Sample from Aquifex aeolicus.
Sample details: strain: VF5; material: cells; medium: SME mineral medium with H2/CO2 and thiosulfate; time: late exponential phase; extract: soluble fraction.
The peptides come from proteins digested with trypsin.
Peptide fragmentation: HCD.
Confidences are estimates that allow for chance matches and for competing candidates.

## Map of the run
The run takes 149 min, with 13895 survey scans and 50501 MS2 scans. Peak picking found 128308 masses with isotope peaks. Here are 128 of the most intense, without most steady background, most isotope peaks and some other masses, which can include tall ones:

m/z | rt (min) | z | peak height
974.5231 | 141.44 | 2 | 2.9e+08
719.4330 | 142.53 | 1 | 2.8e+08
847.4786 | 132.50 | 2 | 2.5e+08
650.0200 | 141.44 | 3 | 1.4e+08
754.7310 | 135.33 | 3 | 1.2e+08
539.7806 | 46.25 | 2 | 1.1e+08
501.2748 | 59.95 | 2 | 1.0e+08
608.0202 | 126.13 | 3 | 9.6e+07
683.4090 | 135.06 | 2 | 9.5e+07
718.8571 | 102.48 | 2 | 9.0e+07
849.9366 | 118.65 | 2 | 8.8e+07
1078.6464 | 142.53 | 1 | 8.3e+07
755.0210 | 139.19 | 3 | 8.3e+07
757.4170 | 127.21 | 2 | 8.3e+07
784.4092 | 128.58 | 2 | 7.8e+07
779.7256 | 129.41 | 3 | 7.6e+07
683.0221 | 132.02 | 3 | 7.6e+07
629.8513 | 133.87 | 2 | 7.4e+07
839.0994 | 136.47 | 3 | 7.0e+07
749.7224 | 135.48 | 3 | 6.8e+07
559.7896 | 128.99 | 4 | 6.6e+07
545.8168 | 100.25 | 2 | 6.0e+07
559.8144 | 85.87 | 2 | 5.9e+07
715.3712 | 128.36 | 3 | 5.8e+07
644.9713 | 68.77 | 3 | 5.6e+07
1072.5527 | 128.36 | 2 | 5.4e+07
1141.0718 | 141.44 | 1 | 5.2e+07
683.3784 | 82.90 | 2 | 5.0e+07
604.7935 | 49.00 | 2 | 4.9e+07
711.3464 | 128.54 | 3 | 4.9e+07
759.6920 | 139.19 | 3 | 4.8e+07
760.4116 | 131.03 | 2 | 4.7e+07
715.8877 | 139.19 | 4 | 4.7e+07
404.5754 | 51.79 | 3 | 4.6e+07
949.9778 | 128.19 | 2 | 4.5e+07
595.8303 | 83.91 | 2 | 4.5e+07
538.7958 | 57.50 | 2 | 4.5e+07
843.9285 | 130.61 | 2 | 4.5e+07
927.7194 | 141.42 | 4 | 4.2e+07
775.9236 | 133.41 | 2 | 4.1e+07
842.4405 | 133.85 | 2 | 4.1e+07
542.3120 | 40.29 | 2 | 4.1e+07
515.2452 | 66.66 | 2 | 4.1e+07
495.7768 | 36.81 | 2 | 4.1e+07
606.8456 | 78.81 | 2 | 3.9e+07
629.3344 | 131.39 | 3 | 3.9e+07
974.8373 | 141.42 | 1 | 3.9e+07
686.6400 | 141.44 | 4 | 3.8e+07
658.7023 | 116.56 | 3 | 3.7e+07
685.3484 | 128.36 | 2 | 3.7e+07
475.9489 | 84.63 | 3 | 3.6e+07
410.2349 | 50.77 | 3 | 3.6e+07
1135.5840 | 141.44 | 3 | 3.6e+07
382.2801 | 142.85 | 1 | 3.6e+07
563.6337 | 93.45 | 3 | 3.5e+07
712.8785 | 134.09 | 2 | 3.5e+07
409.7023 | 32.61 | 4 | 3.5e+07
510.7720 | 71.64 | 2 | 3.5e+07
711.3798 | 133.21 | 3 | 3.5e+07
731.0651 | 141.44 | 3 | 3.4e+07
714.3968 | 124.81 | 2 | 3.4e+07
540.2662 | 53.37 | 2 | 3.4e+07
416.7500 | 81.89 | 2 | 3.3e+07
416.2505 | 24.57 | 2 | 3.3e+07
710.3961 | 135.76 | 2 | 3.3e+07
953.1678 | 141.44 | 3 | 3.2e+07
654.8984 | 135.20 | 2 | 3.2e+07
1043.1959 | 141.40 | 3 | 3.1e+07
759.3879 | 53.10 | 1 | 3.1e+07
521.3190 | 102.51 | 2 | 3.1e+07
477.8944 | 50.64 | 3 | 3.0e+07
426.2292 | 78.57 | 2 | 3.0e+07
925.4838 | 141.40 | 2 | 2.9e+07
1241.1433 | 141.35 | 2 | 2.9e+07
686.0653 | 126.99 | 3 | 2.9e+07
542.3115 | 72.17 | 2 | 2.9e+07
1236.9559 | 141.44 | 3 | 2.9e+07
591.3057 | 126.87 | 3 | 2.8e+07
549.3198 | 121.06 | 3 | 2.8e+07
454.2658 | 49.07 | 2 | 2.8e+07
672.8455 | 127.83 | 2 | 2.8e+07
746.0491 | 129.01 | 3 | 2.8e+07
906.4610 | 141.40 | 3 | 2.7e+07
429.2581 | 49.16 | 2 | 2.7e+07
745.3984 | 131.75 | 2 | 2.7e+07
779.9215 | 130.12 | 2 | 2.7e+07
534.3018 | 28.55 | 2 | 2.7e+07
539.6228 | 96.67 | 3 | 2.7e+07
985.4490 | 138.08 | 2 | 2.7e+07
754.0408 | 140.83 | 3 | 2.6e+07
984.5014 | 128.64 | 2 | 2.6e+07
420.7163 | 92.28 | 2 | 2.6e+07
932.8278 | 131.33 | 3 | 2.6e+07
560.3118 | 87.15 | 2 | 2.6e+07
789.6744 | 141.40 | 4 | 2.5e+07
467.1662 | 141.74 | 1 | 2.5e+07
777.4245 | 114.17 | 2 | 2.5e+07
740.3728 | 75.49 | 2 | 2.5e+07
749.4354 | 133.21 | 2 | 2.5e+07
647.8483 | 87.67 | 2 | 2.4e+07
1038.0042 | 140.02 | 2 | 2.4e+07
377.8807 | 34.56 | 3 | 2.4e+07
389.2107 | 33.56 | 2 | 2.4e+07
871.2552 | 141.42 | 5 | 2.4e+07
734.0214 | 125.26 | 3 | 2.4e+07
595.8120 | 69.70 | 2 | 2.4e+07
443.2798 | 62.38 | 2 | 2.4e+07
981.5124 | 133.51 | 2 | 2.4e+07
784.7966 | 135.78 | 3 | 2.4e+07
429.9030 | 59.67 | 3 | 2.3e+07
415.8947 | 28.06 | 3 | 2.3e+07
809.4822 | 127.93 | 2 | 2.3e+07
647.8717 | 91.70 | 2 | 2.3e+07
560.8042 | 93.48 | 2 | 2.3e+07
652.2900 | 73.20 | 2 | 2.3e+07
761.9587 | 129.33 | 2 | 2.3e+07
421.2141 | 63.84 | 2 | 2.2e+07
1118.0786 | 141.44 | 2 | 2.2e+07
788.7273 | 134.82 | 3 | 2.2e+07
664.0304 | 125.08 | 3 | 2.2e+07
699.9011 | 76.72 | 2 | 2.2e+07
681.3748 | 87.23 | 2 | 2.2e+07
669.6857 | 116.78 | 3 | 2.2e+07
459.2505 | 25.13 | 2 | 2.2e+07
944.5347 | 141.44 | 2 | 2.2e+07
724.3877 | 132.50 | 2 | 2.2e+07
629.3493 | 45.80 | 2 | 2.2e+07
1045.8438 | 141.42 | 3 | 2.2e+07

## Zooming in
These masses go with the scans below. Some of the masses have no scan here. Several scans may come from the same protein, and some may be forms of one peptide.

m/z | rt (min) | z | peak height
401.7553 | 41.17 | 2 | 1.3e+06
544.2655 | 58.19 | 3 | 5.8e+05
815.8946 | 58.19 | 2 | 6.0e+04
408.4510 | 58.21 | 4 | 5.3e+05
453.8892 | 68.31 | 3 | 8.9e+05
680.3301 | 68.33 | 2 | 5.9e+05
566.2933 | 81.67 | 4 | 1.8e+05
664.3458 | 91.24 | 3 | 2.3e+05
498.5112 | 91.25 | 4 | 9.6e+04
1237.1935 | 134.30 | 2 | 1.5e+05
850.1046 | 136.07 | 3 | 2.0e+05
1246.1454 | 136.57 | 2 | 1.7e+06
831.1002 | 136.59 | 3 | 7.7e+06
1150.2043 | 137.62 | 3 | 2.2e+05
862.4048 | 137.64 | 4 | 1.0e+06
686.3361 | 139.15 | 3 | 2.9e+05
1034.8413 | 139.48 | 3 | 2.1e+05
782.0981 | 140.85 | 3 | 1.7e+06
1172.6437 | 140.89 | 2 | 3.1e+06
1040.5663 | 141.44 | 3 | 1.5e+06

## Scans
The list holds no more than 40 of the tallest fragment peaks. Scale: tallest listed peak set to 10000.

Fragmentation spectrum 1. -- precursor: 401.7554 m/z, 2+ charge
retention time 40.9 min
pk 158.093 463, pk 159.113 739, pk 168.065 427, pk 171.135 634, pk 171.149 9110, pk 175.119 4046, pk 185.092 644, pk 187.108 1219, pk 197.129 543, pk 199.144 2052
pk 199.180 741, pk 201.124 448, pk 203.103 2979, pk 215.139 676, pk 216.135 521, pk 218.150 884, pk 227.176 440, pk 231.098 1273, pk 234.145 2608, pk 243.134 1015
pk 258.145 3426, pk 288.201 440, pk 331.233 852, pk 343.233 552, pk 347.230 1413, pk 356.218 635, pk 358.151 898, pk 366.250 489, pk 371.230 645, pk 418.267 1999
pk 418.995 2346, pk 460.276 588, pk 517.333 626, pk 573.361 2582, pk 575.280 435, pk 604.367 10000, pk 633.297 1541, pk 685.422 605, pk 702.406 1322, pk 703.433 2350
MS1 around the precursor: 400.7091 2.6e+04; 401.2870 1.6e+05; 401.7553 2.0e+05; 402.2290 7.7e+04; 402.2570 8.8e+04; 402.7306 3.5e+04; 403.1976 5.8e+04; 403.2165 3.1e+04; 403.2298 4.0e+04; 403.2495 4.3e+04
Assignments:
- 234.15: y2 +SK
- 347.23: y3 +L
- 418.27: y4 +A
- 517.33: y5 +V
- 604.37: y6 +S
- 703.43: y7 +V
- 199.14: b2 +VV
- 216.14: y2-H2O
- 201.12: y4-NH3^2+
- 685.42: y7-H2O
- 171.15: a2
- 159.11: VS-CO internal
- 187.11: VS internal
- 258.15: SVA internal
- 371.23: SVAL internal
First choice: VVSVALSK
Match confidence: 75%
Could also be: VVSVAISK (25%)
The I/L forms fit the peaks equally well.
Protein: Threonine synthase (thrC1, O66864)
Probably co-isolated: TELELAK [z=2] - y2 218.15, b2 231.10, y3 331.23, y4 460.28, y5 573.36, y6 702.41

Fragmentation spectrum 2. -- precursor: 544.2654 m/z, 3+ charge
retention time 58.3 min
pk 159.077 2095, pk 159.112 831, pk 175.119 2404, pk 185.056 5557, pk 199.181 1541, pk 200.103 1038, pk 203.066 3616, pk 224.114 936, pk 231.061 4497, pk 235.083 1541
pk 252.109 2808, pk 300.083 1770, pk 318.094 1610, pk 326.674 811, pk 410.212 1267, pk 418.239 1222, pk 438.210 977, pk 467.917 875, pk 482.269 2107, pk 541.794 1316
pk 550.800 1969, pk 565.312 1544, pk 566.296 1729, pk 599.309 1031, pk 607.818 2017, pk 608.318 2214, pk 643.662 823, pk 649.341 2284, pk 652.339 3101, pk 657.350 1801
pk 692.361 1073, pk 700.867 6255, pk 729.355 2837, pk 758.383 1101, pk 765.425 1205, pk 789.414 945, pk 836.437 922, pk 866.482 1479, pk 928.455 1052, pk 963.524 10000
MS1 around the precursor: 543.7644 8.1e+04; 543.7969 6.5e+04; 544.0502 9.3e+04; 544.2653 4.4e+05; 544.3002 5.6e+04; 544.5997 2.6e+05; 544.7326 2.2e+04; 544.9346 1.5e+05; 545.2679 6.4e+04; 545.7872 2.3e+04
Assignments:
- 175.12: y1 +R
- 418.24: y3 +KD
- 565.31: y4 +F
- 652.34: y5 +S
- 326.67: y5^2+
- 765.43: y6 +L
- 866.48: y7 +T
- 963.52: y8 +P
- 482.27: y8^2+
- 550.80: y9^2+ +H
- 607.82: y10^2+ +N
- 657.35: y11^2+ +V
- 700.87: y12^2+ +S
- 758.38: y13^2+ +D
- 231.06: b2 +DD
- 318.09: b3 +S
- 541.79: y9-H2O^2+
- 599.31: y10-NH3^2+
- 692.36: y12-NH3^2+
- 300.08: b3-H2O
- 203.07: a2
- 224.11: NH-CO internal
- 252.11: NH internal
- 438.21: SVNH internal
- 608.32: y10^2+ isotope
First choice: DDSVNHPTLSFKDR
Match confidence: 99%
Protein: Threonine synthase (thrC1, O66864)

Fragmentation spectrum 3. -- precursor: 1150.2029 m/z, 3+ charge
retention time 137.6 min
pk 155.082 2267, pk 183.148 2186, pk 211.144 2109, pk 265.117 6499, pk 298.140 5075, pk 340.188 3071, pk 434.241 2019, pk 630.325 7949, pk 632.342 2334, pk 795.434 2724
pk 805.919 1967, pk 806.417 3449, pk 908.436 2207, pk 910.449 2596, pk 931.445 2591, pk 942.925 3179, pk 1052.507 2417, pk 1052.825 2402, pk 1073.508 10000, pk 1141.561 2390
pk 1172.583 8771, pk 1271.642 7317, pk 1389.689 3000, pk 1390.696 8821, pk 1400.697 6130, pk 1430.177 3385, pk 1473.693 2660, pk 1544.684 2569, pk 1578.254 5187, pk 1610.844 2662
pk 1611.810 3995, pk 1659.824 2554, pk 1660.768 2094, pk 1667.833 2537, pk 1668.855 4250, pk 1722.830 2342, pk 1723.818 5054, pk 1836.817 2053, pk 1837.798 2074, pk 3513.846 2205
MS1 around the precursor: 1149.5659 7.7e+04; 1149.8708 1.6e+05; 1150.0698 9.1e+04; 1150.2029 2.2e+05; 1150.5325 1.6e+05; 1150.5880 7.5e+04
Assignments:
- 795.43: y6
- 910.45: y7 +D
- 1073.51: y8 +Y
- 1172.58: y9 +V
- 1271.64: y10 +V
- 1400.70: y11 +E
- 1610.84: y13 +PL
- 805.92: y13^2+
- 1667.83: y14 +G
- 1052.51: y17-H2O^2+
- 265.12: a2
- 298.14: PAE internal
- 340.19: EPI internal
- 806.42: y13^2+ isotope
First choice: EYPAEPIHVC[+57.0215]EFC[+57.0215]FGPLEVVYDYDEIKK isolated at M+2
Match confidence: 90%
Protein: Threonine synthase (thrC1, O66864)

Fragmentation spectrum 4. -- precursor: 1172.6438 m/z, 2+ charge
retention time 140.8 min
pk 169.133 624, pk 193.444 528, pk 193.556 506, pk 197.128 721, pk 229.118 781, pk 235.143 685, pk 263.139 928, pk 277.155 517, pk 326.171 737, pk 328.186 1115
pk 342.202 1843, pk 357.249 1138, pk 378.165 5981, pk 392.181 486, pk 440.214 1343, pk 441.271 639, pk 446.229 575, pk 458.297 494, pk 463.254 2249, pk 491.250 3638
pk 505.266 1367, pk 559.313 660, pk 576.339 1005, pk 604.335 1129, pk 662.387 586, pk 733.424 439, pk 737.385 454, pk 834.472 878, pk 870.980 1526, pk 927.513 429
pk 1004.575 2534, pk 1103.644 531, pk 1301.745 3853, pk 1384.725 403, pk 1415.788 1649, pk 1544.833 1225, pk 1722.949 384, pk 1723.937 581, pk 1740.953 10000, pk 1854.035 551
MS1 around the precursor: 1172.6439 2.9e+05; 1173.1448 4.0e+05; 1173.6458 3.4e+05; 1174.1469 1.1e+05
Assignments:
- 357.25: y3 +PLK
- 458.30: y4 +T
- 662.39: y6 +GF
- 733.42: y7 +A
- 834.47: y8 +T
- 1004.58: y10 +GL
- 1103.64: y11 +V
- 1301.75: y13 +PT
- 1415.79: y14 +N
- 1544.83: y15 +E
- 1740.95: y17 +PV
- 870.98: y17^2+
- 1854.04: y18 +L
- 927.51: y18^2+
- 263.14: b2 +YV
- 378.17: b3 +D
- 491.25: b4 +L
- 604.34: b5 +L
- 441.27: y4-NH3
- 1722.95: y17-H2O
- 1723.94: y17-NH3
- 235.14: a2
- 463.25: a4
- 576.34: a5
- 169.13: PV-CO internal
- 197.13: PV internal
- 229.12: DL internal
- 326.17: PVE internal
- 328.19: VDL internal
- 342.20: DLL internal
- 440.21: PVEN internal
First choice: YVDLLPVENPTVGLTAGFTPLK
Match confidence: 99%
Protein: Threonine synthase (thrC1, O66864)

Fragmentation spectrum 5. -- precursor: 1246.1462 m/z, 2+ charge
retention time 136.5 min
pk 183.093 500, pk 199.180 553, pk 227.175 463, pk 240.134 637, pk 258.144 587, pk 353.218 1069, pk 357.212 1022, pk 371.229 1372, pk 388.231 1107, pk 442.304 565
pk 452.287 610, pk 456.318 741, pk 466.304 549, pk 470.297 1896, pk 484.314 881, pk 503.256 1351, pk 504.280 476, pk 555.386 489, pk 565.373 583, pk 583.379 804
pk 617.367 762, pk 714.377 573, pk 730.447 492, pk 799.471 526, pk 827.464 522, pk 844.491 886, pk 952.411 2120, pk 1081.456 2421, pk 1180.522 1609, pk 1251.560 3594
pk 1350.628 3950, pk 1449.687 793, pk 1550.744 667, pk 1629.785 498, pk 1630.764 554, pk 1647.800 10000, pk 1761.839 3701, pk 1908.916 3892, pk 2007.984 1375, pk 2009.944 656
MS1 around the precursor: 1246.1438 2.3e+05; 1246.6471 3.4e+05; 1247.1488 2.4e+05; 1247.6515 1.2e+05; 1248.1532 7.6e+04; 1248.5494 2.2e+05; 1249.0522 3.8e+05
Assignments:
- 388.23: y3 +VNR
- 503.26: y4 +D
- 952.41: y8
- 1081.46: y9 +E
- 1180.52: y10 +V
- 1251.56: y11 +A
- 1350.63: y12 +V
- 1449.69: y13 +V
- 1550.74: y14 +T
- 1647.80: y15 +P
- 1761.84: y16 +N
- 1908.92: y17 +F
- 2007.98: y18 +V
- 227.18: b2 +II
- 371.23: b4 +GS
- 484.31: b5 +L
- 583.38: b6 +V
- 730.45: b7 +F
- 844.49: b8 +N
- 1629.79: y15-H2O
- 1630.76: y15-NH3
- 353.22: b4-H2O
- 466.30: b5-H2O
- 565.37: b6-H2O
- 827.46: b8-NH3
- 199.18: a2
- 456.32: a5
- 555.39: a6
- 240.13: IGS-H2O internal
- 258.14: IGS internal
- 357.21: GSLV internal
First choice: IIGSLVFNPTVVAVEGNYDDVNR
Match confidence: 99%
Protein: Threonine synthase (thrC1, O66864)

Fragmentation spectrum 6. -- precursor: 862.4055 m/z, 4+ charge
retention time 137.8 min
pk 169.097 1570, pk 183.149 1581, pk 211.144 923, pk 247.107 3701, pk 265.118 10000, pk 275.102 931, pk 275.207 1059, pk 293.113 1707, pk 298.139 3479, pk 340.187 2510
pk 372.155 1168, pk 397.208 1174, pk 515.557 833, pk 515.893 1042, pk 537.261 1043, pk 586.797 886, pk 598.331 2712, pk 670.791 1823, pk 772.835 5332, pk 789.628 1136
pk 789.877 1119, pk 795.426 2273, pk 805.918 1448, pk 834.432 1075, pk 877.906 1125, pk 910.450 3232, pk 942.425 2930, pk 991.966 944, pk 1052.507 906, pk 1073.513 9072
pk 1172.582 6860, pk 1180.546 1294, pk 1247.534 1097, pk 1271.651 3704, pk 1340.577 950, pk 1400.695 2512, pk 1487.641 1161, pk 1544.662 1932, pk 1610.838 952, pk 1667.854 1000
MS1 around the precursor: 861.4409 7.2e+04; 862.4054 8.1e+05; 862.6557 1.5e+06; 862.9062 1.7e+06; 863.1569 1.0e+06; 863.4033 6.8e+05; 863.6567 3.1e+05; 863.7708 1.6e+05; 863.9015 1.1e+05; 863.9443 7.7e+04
Assignments:
- 275.21: y2 +KK
- 795.43: y6
- 910.45: y7 +D
- 1073.51: y8 +Y
- 537.26: y8^2+
- 1172.58: y9 +V
- 586.80: y9^2+
- 1271.65: y10 +V
- 1400.70: y11 +E
- 1610.84: y13 +PL
- 805.92: y13^2+
- 1667.85: y14 +G
- 834.43: y14^2+
- 293.11: b2 +EY
- 1052.51: y17-H2O^2+
- 275.10: b2-H2O
- 372.16: b3-H2O
- 265.12: a2
- 169.10: PA internal
- 183.15: PI-CO internal
- 211.14: PI internal
- 298.14: PAE internal
- 340.19: EPI internal
- 397.21: GPLE internal
First choice: EYPAEPIHVC[+57.0215]EFC[+57.0215]FGPLEVVYDYDEIKK
Match confidence: 90%
Protein: Threonine synthase (thrC1, O66864)

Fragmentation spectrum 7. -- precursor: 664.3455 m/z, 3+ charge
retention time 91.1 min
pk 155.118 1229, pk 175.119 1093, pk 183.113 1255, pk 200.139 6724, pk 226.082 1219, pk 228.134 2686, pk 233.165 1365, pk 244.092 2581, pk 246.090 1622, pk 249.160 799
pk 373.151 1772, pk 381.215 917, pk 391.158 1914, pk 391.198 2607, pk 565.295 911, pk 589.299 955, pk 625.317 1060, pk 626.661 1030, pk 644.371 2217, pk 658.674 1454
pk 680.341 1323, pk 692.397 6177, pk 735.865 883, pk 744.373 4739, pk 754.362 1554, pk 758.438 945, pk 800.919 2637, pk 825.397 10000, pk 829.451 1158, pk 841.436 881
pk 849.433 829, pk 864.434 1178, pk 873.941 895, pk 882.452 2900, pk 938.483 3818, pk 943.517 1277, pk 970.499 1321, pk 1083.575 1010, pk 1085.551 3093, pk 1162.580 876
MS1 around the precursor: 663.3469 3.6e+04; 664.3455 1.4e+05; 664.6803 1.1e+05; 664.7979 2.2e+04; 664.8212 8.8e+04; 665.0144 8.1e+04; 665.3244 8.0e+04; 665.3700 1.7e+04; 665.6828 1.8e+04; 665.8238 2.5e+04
Assignments:
- 381.22: y3 +SFK
- 692.40: y6 +PTL
- 829.45: y7 +H
- 943.52: y8 +N
- 565.30: y10^2+ +SV
- 680.34: y12^2+ +DD
- 744.37: y13^2+ +K
- 800.92: y14^2+ +I
- 882.45: y15^2+ +Y
- 228.13: b2 +NL
- 391.20: b3 +Y
- 1162.58: b10
- 849.43: b15^2+
- 735.87: y13-NH3^2+
- 873.94: y15-NH3^2+
- 200.14: a2
- 658.67: precursor-NH3^3+
First choice: NLYIKDDSVNHPTLSFK
Match confidence: 99%
Protein: Threonine synthase (thrC1, O66864)
Probably co-isolated: ENFIAEEYSVK [z=2] - b2 244.09, y5 625.32, y6 754.36, y7 825.40, y8 938.48, y9 1085.55

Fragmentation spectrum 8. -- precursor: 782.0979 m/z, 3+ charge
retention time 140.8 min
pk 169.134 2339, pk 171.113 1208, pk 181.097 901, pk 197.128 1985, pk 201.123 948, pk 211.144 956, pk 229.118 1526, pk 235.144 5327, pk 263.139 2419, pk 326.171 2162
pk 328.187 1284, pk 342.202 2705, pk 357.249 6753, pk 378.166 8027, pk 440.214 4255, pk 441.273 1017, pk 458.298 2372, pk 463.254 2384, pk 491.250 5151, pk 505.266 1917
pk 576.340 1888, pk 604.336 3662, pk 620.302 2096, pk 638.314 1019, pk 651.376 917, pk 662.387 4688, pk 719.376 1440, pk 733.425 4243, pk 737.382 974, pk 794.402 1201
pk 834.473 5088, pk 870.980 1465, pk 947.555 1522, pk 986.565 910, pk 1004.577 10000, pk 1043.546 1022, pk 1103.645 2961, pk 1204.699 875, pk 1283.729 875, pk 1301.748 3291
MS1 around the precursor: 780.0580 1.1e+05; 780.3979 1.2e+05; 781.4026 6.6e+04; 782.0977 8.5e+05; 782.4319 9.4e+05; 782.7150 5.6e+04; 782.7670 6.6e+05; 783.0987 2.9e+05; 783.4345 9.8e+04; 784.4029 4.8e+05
The same neutral mass as scan 4, in a different charge state and at about the same time. Recurring here: scan 4's y4, y6, y7, y8, y10, y11, y13 and y17^2+.
Assignments:
- 357.25: y3 +PLK
- 458.30: y4 +T
- 662.39: y6 +GF
- 733.43: y7 +A
- 834.47: y8 +T
- 947.56: y9 +L
- 1004.58: y10 +G
- 1103.65: y11 +V
- 1204.70: y12 +T
- 1301.75: y13 +P
- 651.38: y13^2+
- 870.98: y17^2+
- 263.14: b2 +YV
- 378.17: b3 +D
- 491.25: b4 +L
- 604.34: b5 +L
- 1043.55: b9
- 441.27: y4-NH3
- 986.57: y10-H2O
- 1283.73: y13-H2O
- 235.14: a2
- 463.25: a4
- 576.34: a5
- 169.13: PV-CO internal
- 171.11: GL internal
- 197.13: PV internal
- 201.12: TV internal
- 211.14: LP internal
- 229.12: DL internal
- 326.17: PVE internal
- 328.19: VDL internal
- 342.20: DLL internal
- 440.21: PVEN internal
- 638.31: PVENPT internal
First choice: YVDLLPVENPTVGLTAGFTPLK
Match confidence: 99%
Protein: Threonine synthase (thrC1, O66864)

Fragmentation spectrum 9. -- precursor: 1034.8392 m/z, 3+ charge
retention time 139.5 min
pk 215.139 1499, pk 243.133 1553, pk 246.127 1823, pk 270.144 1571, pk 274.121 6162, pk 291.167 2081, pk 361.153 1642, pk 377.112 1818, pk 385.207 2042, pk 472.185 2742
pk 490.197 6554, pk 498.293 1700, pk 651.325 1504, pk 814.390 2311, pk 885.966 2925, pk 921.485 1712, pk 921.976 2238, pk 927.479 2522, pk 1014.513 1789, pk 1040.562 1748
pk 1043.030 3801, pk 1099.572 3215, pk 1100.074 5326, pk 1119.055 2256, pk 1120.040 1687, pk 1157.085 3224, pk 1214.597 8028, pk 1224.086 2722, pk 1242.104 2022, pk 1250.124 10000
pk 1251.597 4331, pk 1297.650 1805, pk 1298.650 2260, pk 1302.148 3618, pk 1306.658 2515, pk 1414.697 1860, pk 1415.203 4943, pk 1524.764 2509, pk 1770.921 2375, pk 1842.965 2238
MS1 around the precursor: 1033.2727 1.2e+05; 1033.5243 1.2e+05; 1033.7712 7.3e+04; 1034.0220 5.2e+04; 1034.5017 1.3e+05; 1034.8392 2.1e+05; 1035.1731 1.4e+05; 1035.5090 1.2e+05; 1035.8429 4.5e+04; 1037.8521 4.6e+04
Assignments:
- 291.17: y3 +GSK
- 246.13: y5^2+ +AE
- 1297.65: y11
- 1524.76: y13 +NI
- 1770.92: y15 +FV
- 885.97: y15^2+
- 921.49: y16^2+ +A
- 1014.51: y17^2+ +W
- 1043.03: y18^2+ +G
- 1099.57: y19^2+ +L
- 1157.09: y20^2+ +D
- 1214.60: y21^2+ +N[+0.9840]
- 1250.12: y22^2+ +A
- 1306.66: y23^2+ +I
- 1414.70: y25^2+ +SE
- 274.12: b2 +LC[+57.0215]
- 361.15: b3 +S
- 490.20: b4 +E
- 472.19: b4-H2O
- 215.14: EI-CO internal
- 243.13: EI internal
- 377.11: C[+57.0215]SE internal
- 1100.07: y19^2+ isotope
- 1298.65: y11 isotope
- 1415.20: y25^2+ isotope
First choice: LC[+57.0215]SEIAN[+0.9840]DLGWAFVNINIRPYYAEGSK isolated at M+1
Match confidence: 90%
Protein: Threonine synthase (thrC1, O66864)

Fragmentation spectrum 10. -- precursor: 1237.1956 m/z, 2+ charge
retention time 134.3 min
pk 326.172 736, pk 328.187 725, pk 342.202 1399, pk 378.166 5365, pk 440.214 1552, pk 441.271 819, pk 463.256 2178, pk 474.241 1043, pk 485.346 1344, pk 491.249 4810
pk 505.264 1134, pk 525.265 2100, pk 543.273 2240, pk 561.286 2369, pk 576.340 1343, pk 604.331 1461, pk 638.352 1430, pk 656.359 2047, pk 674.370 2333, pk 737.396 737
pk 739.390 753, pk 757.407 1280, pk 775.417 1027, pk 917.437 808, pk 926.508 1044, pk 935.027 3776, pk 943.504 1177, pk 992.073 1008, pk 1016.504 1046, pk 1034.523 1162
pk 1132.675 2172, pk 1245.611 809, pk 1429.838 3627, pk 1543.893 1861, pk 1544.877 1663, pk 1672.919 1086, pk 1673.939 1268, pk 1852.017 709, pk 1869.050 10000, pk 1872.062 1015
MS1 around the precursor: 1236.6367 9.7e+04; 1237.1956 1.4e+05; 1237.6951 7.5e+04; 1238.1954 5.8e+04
Assignments:
- 485.35: y4
- 1132.68: y11
- 1429.84: y14 +PTV
- 1543.89: y15 +N
- 1672.92: y16 +E
- 1869.05: y18 +PV
- 935.03: y18^2+
- 378.17: b3 +YVD
- 491.25: b4 +L
- 604.33: b5 +L
- 1852.02: y18-NH3
- 926.51: y18-NH3^2+
- 463.26: a4
- 576.34: a5
- 326.17: PVE internal
- 328.19: VDL internal
- 342.20: DLL internal
- 440.21: PVEN internal
- 441.27: VDLL internal
First choice: YVDLLPVENPTVGLTAGFTPLKK isolated at M+1
Match confidence: 90%
Protein: Threonine synthase (thrC1, O66864)

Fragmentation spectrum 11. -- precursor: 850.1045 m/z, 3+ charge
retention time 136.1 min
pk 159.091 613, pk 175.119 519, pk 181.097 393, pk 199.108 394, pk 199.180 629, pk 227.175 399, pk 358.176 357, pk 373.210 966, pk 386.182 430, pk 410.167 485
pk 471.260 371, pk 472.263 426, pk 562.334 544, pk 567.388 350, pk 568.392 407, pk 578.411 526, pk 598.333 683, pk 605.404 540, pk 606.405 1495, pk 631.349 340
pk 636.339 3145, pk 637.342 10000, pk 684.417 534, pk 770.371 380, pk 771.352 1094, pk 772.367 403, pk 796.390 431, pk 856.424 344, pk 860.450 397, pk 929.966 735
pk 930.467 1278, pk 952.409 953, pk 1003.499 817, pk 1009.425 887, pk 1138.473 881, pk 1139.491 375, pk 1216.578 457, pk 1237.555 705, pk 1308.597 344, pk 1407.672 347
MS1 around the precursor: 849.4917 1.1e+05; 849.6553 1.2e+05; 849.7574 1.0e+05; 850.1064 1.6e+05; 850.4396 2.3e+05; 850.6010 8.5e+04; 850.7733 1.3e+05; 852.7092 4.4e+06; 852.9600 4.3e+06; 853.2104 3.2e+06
Assignments:
- 175.12: y1 +R
- 952.41: y7
- 1009.43: y8 +G
- 1138.47: y9 +E
- 1237.56: y10 +V
- 1308.60: y11 +A
- 1407.67: y12 +V
- 227.18: b2 +II
- 199.18: a2
First choice: IIGSLVFNPTVVAVEGNYDD[+57.0215]VNR
Match confidence: 20%
Could also be: IIGSLVFNPTVVAVEGNYD[+57.0215]DVNR (20%)
The doubt is over which residue is modified.
Protein: Threonine synthase (thrC1, O66864), if the peptide is right

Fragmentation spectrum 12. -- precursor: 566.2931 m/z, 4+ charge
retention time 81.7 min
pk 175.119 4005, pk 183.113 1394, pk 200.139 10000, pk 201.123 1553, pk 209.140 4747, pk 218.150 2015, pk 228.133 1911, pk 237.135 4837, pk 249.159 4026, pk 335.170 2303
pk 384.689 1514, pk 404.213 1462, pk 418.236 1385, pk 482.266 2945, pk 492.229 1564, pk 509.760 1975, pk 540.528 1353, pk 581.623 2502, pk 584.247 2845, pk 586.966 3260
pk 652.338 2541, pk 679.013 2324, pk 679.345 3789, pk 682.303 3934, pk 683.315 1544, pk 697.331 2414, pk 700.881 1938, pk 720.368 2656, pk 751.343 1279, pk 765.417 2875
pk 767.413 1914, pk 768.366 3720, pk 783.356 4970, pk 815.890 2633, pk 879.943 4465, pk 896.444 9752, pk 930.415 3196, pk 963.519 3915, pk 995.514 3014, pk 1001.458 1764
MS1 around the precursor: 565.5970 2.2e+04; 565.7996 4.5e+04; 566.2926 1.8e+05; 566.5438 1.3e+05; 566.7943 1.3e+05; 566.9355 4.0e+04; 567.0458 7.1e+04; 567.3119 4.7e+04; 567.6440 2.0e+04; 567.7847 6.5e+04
Relative to scan 7, the neutral mass is about 271.13 Da heavier. Shared peaks include scan 7's b2. Moved by the same mass, divided by the ion's charge: that scan's y3 to 652.34 (y5 here), y6 to 963.52 (y8 here), y12^2+ to 815.89 (y14^2+ here), y13^2+ to 879.94 (y15^2+ here).
Assignments:
- 175.12: y1 +R
- 418.24: y3 +KD
- 652.34: y5 +SF
- 765.42: y6 +L
- 963.52: y8 +PT
- 482.27: y8^2+
- 700.88: y12^2+
- 815.89: y14^2+ +DD
- 879.94: y15^2+ +K
- 586.97: y15^3+
- 679.01: y17^3+ +YI
- 228.13: b2 +NL
- 200.14: a2
- 679.35: y17^3+ isotope
First choice: NLYIKDDSVNHPTLSFKDR
Match confidence: 99%
Protein: Threonine synthase (thrC1, O66864)

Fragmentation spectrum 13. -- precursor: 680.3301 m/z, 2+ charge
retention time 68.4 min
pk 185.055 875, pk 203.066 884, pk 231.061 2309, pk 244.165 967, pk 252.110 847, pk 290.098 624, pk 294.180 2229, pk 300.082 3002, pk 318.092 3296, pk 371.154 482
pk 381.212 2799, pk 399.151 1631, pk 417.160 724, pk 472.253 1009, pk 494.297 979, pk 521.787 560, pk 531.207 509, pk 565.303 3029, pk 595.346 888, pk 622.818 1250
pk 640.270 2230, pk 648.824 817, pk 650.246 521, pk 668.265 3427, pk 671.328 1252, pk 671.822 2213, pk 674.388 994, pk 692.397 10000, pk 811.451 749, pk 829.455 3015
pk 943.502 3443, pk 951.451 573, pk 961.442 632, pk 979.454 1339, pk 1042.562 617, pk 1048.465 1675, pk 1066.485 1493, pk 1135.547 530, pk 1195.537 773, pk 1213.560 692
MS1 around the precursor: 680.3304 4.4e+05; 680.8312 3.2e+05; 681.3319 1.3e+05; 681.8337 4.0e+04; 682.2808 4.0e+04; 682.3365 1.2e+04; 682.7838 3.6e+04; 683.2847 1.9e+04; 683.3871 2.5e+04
Against scan 2, the neutral mass is about 271.13 Da lighter. The peaks in common include that scan's b2 and b3. Moved by the same mass: that scan's y4 to 294.18 (y2 here), y5 to 381.21 (y3 here), y6 to 494.30 (y4 here), y7 to 595.35 (y5 here), y8 to 692.40 (y6 here).
Assignments:
- 294.18: y2 +FK
- 381.21: y3 +S
- 494.30: y4 +L
- 595.35: y5 +T
- 692.40: y6 +P
- 829.46: y7 +H
- 943.50: y8 +N
- 472.25: y8^2+
- 1042.56: y9 +V
- 521.79: y9^2+
- 565.30: y10^2+ +S
- 622.82: y11^2+ +D
- 231.06: b2 +DD
- 318.09: b3 +S
- 417.16: b4 +V
- 531.21: b5 +N
- 668.27: b6 +H
- 979.45: b9 +PTL
- 1066.49: b10 +S
- 1213.56: b11 +F
- 674.39: y6-H2O
- 811.45: y7-H2O
- 300.08: b3-H2O
- 399.15: b4-H2O
- 650.25: b6-H2O
- 961.44: b9-H2O
- 1048.47: b10-H2O
- 1195.54: b11-H2O
- 203.07: a2
- 290.10: a3
- 640.27: a6
- 951.45: a9
- 671.33: precursor-H2O^2+
- 671.82: precursor-NH3^2+
- 252.11: NH internal
First choice: DDSVNHPTLSFK
Match confidence: 99%
Protein: Threonine synthase (thrC1, O66864)

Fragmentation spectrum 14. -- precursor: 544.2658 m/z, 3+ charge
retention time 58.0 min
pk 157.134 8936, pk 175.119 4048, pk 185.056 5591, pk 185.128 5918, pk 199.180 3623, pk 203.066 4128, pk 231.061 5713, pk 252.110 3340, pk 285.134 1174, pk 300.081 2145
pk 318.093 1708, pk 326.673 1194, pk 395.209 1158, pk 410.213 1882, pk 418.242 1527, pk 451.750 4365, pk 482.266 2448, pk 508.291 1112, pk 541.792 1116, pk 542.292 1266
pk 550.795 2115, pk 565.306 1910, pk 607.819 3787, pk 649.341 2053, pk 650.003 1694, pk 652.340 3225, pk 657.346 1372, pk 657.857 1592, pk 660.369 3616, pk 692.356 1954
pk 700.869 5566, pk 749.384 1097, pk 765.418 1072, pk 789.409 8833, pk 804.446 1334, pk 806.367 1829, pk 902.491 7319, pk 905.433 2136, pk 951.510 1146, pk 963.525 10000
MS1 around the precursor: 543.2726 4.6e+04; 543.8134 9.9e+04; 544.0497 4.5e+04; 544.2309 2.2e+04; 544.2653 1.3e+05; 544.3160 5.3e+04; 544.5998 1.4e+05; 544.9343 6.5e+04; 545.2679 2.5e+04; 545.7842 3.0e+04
The same precursor as scan 2 and at about the same time. The peaks in common include scan 2's y5^2+, y6, y8, y8^2+, y9^2+, y10^2+, y11^2+ and y12^2+.
Assignments:
- 175.12: y1 +R
- 418.24: y3 +KD
- 565.31: y4 +F
- 652.34: y5 +S
- 326.67: y5^2+
- 765.42: y6 +L
- 963.53: y8 +PT
- 482.27: y8^2+
- 550.80: y9^2+ +H
- 607.82: y10^2+ +N
- 657.35: y11^2+ +V
- 700.87: y12^2+ +S
- 231.06: b2 +DD
- 318.09: b3 +S
- 541.79: y9-H2O^2+
- 692.36: y12-NH3^2+
- 749.38: y13-H2O^2+
- 300.08: b3-H2O
- 203.07: a2
- 252.11: NH internal
- 542.29: y9-H2O^2+ isotope
First choice: DDSVNHPTLSFKDR
Match confidence: 99%
Protein: Threonine synthase (thrC1, O66864)

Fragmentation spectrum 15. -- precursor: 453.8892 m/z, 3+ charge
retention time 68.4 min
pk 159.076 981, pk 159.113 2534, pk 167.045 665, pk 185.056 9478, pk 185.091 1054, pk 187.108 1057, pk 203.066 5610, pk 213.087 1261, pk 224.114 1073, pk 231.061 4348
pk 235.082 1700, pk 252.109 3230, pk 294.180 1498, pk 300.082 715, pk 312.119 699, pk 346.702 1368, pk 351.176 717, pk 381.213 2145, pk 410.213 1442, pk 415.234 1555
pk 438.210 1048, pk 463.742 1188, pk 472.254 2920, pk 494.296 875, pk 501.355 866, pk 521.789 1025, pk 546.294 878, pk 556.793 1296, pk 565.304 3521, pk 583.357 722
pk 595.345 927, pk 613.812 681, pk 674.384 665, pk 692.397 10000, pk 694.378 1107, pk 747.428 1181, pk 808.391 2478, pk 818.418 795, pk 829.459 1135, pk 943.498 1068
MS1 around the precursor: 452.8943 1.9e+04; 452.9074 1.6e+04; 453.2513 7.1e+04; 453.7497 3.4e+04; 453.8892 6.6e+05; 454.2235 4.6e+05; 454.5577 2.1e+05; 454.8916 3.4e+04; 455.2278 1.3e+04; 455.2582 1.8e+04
The same neutral mass as scan 13, at another charge and at about the same time. Shared peaks include that scan's y4, y5, y6, y7, y8, y8^2+, y9^2+ and y10^2+.
Assignments:
- 294.18: y2 +FK
- 381.21: y3 +S
- 494.30: y4 +L
- 595.35: y5 +T
- 692.40: y6 +P
- 346.70: y6^2+
- 829.46: y7 +H
- 415.23: y7^2+
- 943.50: y8 +N
- 472.25: y8^2+
- 521.79: y9^2+ +V
- 565.30: y10^2+ +S
- 231.06: b2 +DD
- 674.38: y6-H2O
- 463.74: y8-NH3^2+
- 556.79: y10-NH3^2+
- 613.81: y11-H2O^2+
- 300.08: b3-H2O
- 203.07: a2
- 159.11: SV-CO internal
- 187.11: SV internal
- 224.11: NH-CO internal
- 252.11: NH internal
- 351.18: VNH internal
- 438.21: SVNH internal
- 546.29: PTLSF internal
First choice: DDSVNHPTLSFK
Match confidence: 99%
Protein: Threonine synthase (thrC1, O66864)

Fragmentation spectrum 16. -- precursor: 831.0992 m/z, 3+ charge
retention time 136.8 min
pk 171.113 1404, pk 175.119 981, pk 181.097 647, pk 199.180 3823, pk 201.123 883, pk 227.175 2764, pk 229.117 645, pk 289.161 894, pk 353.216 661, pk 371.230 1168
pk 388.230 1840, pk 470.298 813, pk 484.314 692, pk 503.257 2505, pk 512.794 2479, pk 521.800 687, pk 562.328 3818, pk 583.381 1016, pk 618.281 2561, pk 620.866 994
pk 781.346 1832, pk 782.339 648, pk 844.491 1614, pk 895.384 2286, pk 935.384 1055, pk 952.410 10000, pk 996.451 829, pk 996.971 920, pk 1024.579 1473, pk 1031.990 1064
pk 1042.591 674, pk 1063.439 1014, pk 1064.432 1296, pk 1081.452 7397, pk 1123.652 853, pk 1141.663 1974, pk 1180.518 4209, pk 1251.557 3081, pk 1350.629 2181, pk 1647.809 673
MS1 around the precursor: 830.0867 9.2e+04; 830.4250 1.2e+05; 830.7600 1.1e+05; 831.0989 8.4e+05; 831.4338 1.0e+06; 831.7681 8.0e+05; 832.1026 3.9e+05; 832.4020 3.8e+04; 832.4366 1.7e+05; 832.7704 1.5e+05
Same neutral mass as scan 5, in a different charge state and at about the same time. Recurring here: that scan's b8, y3, y4, y8, y9, y10, y11 and y12.
Assignments:
- 175.12: y1 +R
- 289.16: y2 +N
- 388.23: y3 +V
- 503.26: y4 +D
- 618.28: y5 +D
- 781.35: y6 +Y
- 895.38: y7 +N
- 952.41: y8 +G
- 1081.45: y9 +E
- 1180.52: y10 +V
- 1251.56: y11 +A
- 1350.63: y12 +V
- 227.18: b2 +II
- 371.23: b4 +GS
- 484.31: b5 +L
- 583.38: b6 +V
- 844.49: b8 +FN
- 1042.59: b10 +PT
- 1141.66: b11 +V
- 935.38: y8-NH3
- 1063.44: y9-H2O
- 1064.43: y9-NH3
- 353.22: b4-H2O
- 1024.58: b10-H2O
- 1123.65: b11-H2O
- 199.18: a2
- 171.11: IG internal
- 201.12: SL internal
- 229.12: VE internal
First choice: IIGSLVFNPTVVAVEGNYDDVNR
Match confidence: 99%
Protein: Threonine synthase (thrC1, O66864)

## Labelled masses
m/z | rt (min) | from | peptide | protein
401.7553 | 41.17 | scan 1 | VVSVALSK (I or L uncertain) | thrC1
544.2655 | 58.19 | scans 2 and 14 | DDSVNHPTLSFKDR | thrC1
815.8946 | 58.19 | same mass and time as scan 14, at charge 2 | DDSVNHPTLSFKDR | thrC1
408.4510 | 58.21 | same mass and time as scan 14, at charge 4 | DDSVNHPTLSFKDR | thrC1
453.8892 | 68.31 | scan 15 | DDSVNHPTLSFK | thrC1
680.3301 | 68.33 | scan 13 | DDSVNHPTLSFK | thrC1
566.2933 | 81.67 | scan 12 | NLYIKDDSVNHPTLSFKDR | thrC1
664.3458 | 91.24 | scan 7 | NLYIKDDSVNHPTLSFK | thrC1
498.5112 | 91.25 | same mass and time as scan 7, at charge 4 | NLYIKDDSVNHPTLSFK | thrC1
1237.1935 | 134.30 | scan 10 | YVDLLPVENPTVGLTAGFTPLKK isolated at M+1 | thrC1
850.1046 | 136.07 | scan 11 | IIGSLVFNPTVVAVEGNYDD[+57.0215]VNR (only a guess) | thrC1, if the peptide is right
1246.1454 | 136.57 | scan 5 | IIGSLVFNPTVVAVEGNYDDVNR | thrC1
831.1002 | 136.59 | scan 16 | IIGSLVFNPTVVAVEGNYDDVNR | thrC1
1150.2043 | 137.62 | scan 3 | EYPAEPIHVC[+57.0215]EFC[+57.0215]FGPLEVVYDYDEIKK isolated at M+2 | thrC1
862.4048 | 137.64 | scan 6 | EYPAEPIHVC[+57.0215]EFC[+57.0215]FGPLEVVYDYDEIKK | thrC1
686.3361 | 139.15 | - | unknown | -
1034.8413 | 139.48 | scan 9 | LC[+57.0215]SEIAN[+0.9840]DLGWAFVNINIRPYYAEGSK isolated at M+1 | thrC1
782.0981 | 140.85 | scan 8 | YVDLLPVENPTVGLTAGFTPLK | thrC1
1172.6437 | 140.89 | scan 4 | YVDLLPVENPTVGLTAGFTPLK | thrC1
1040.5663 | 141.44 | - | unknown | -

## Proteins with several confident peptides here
- Scans 1, 2, 3, 4, 5, 6, 7, 8, 9, 10, 12, 13, 14, 15 and 16: 10 peptides of Threonine synthase (thrC1, O66864). These scans cover residues 15-42, 59-81, 93-119 and 164-213 of its 409 residues. Scan 11 may belong here too.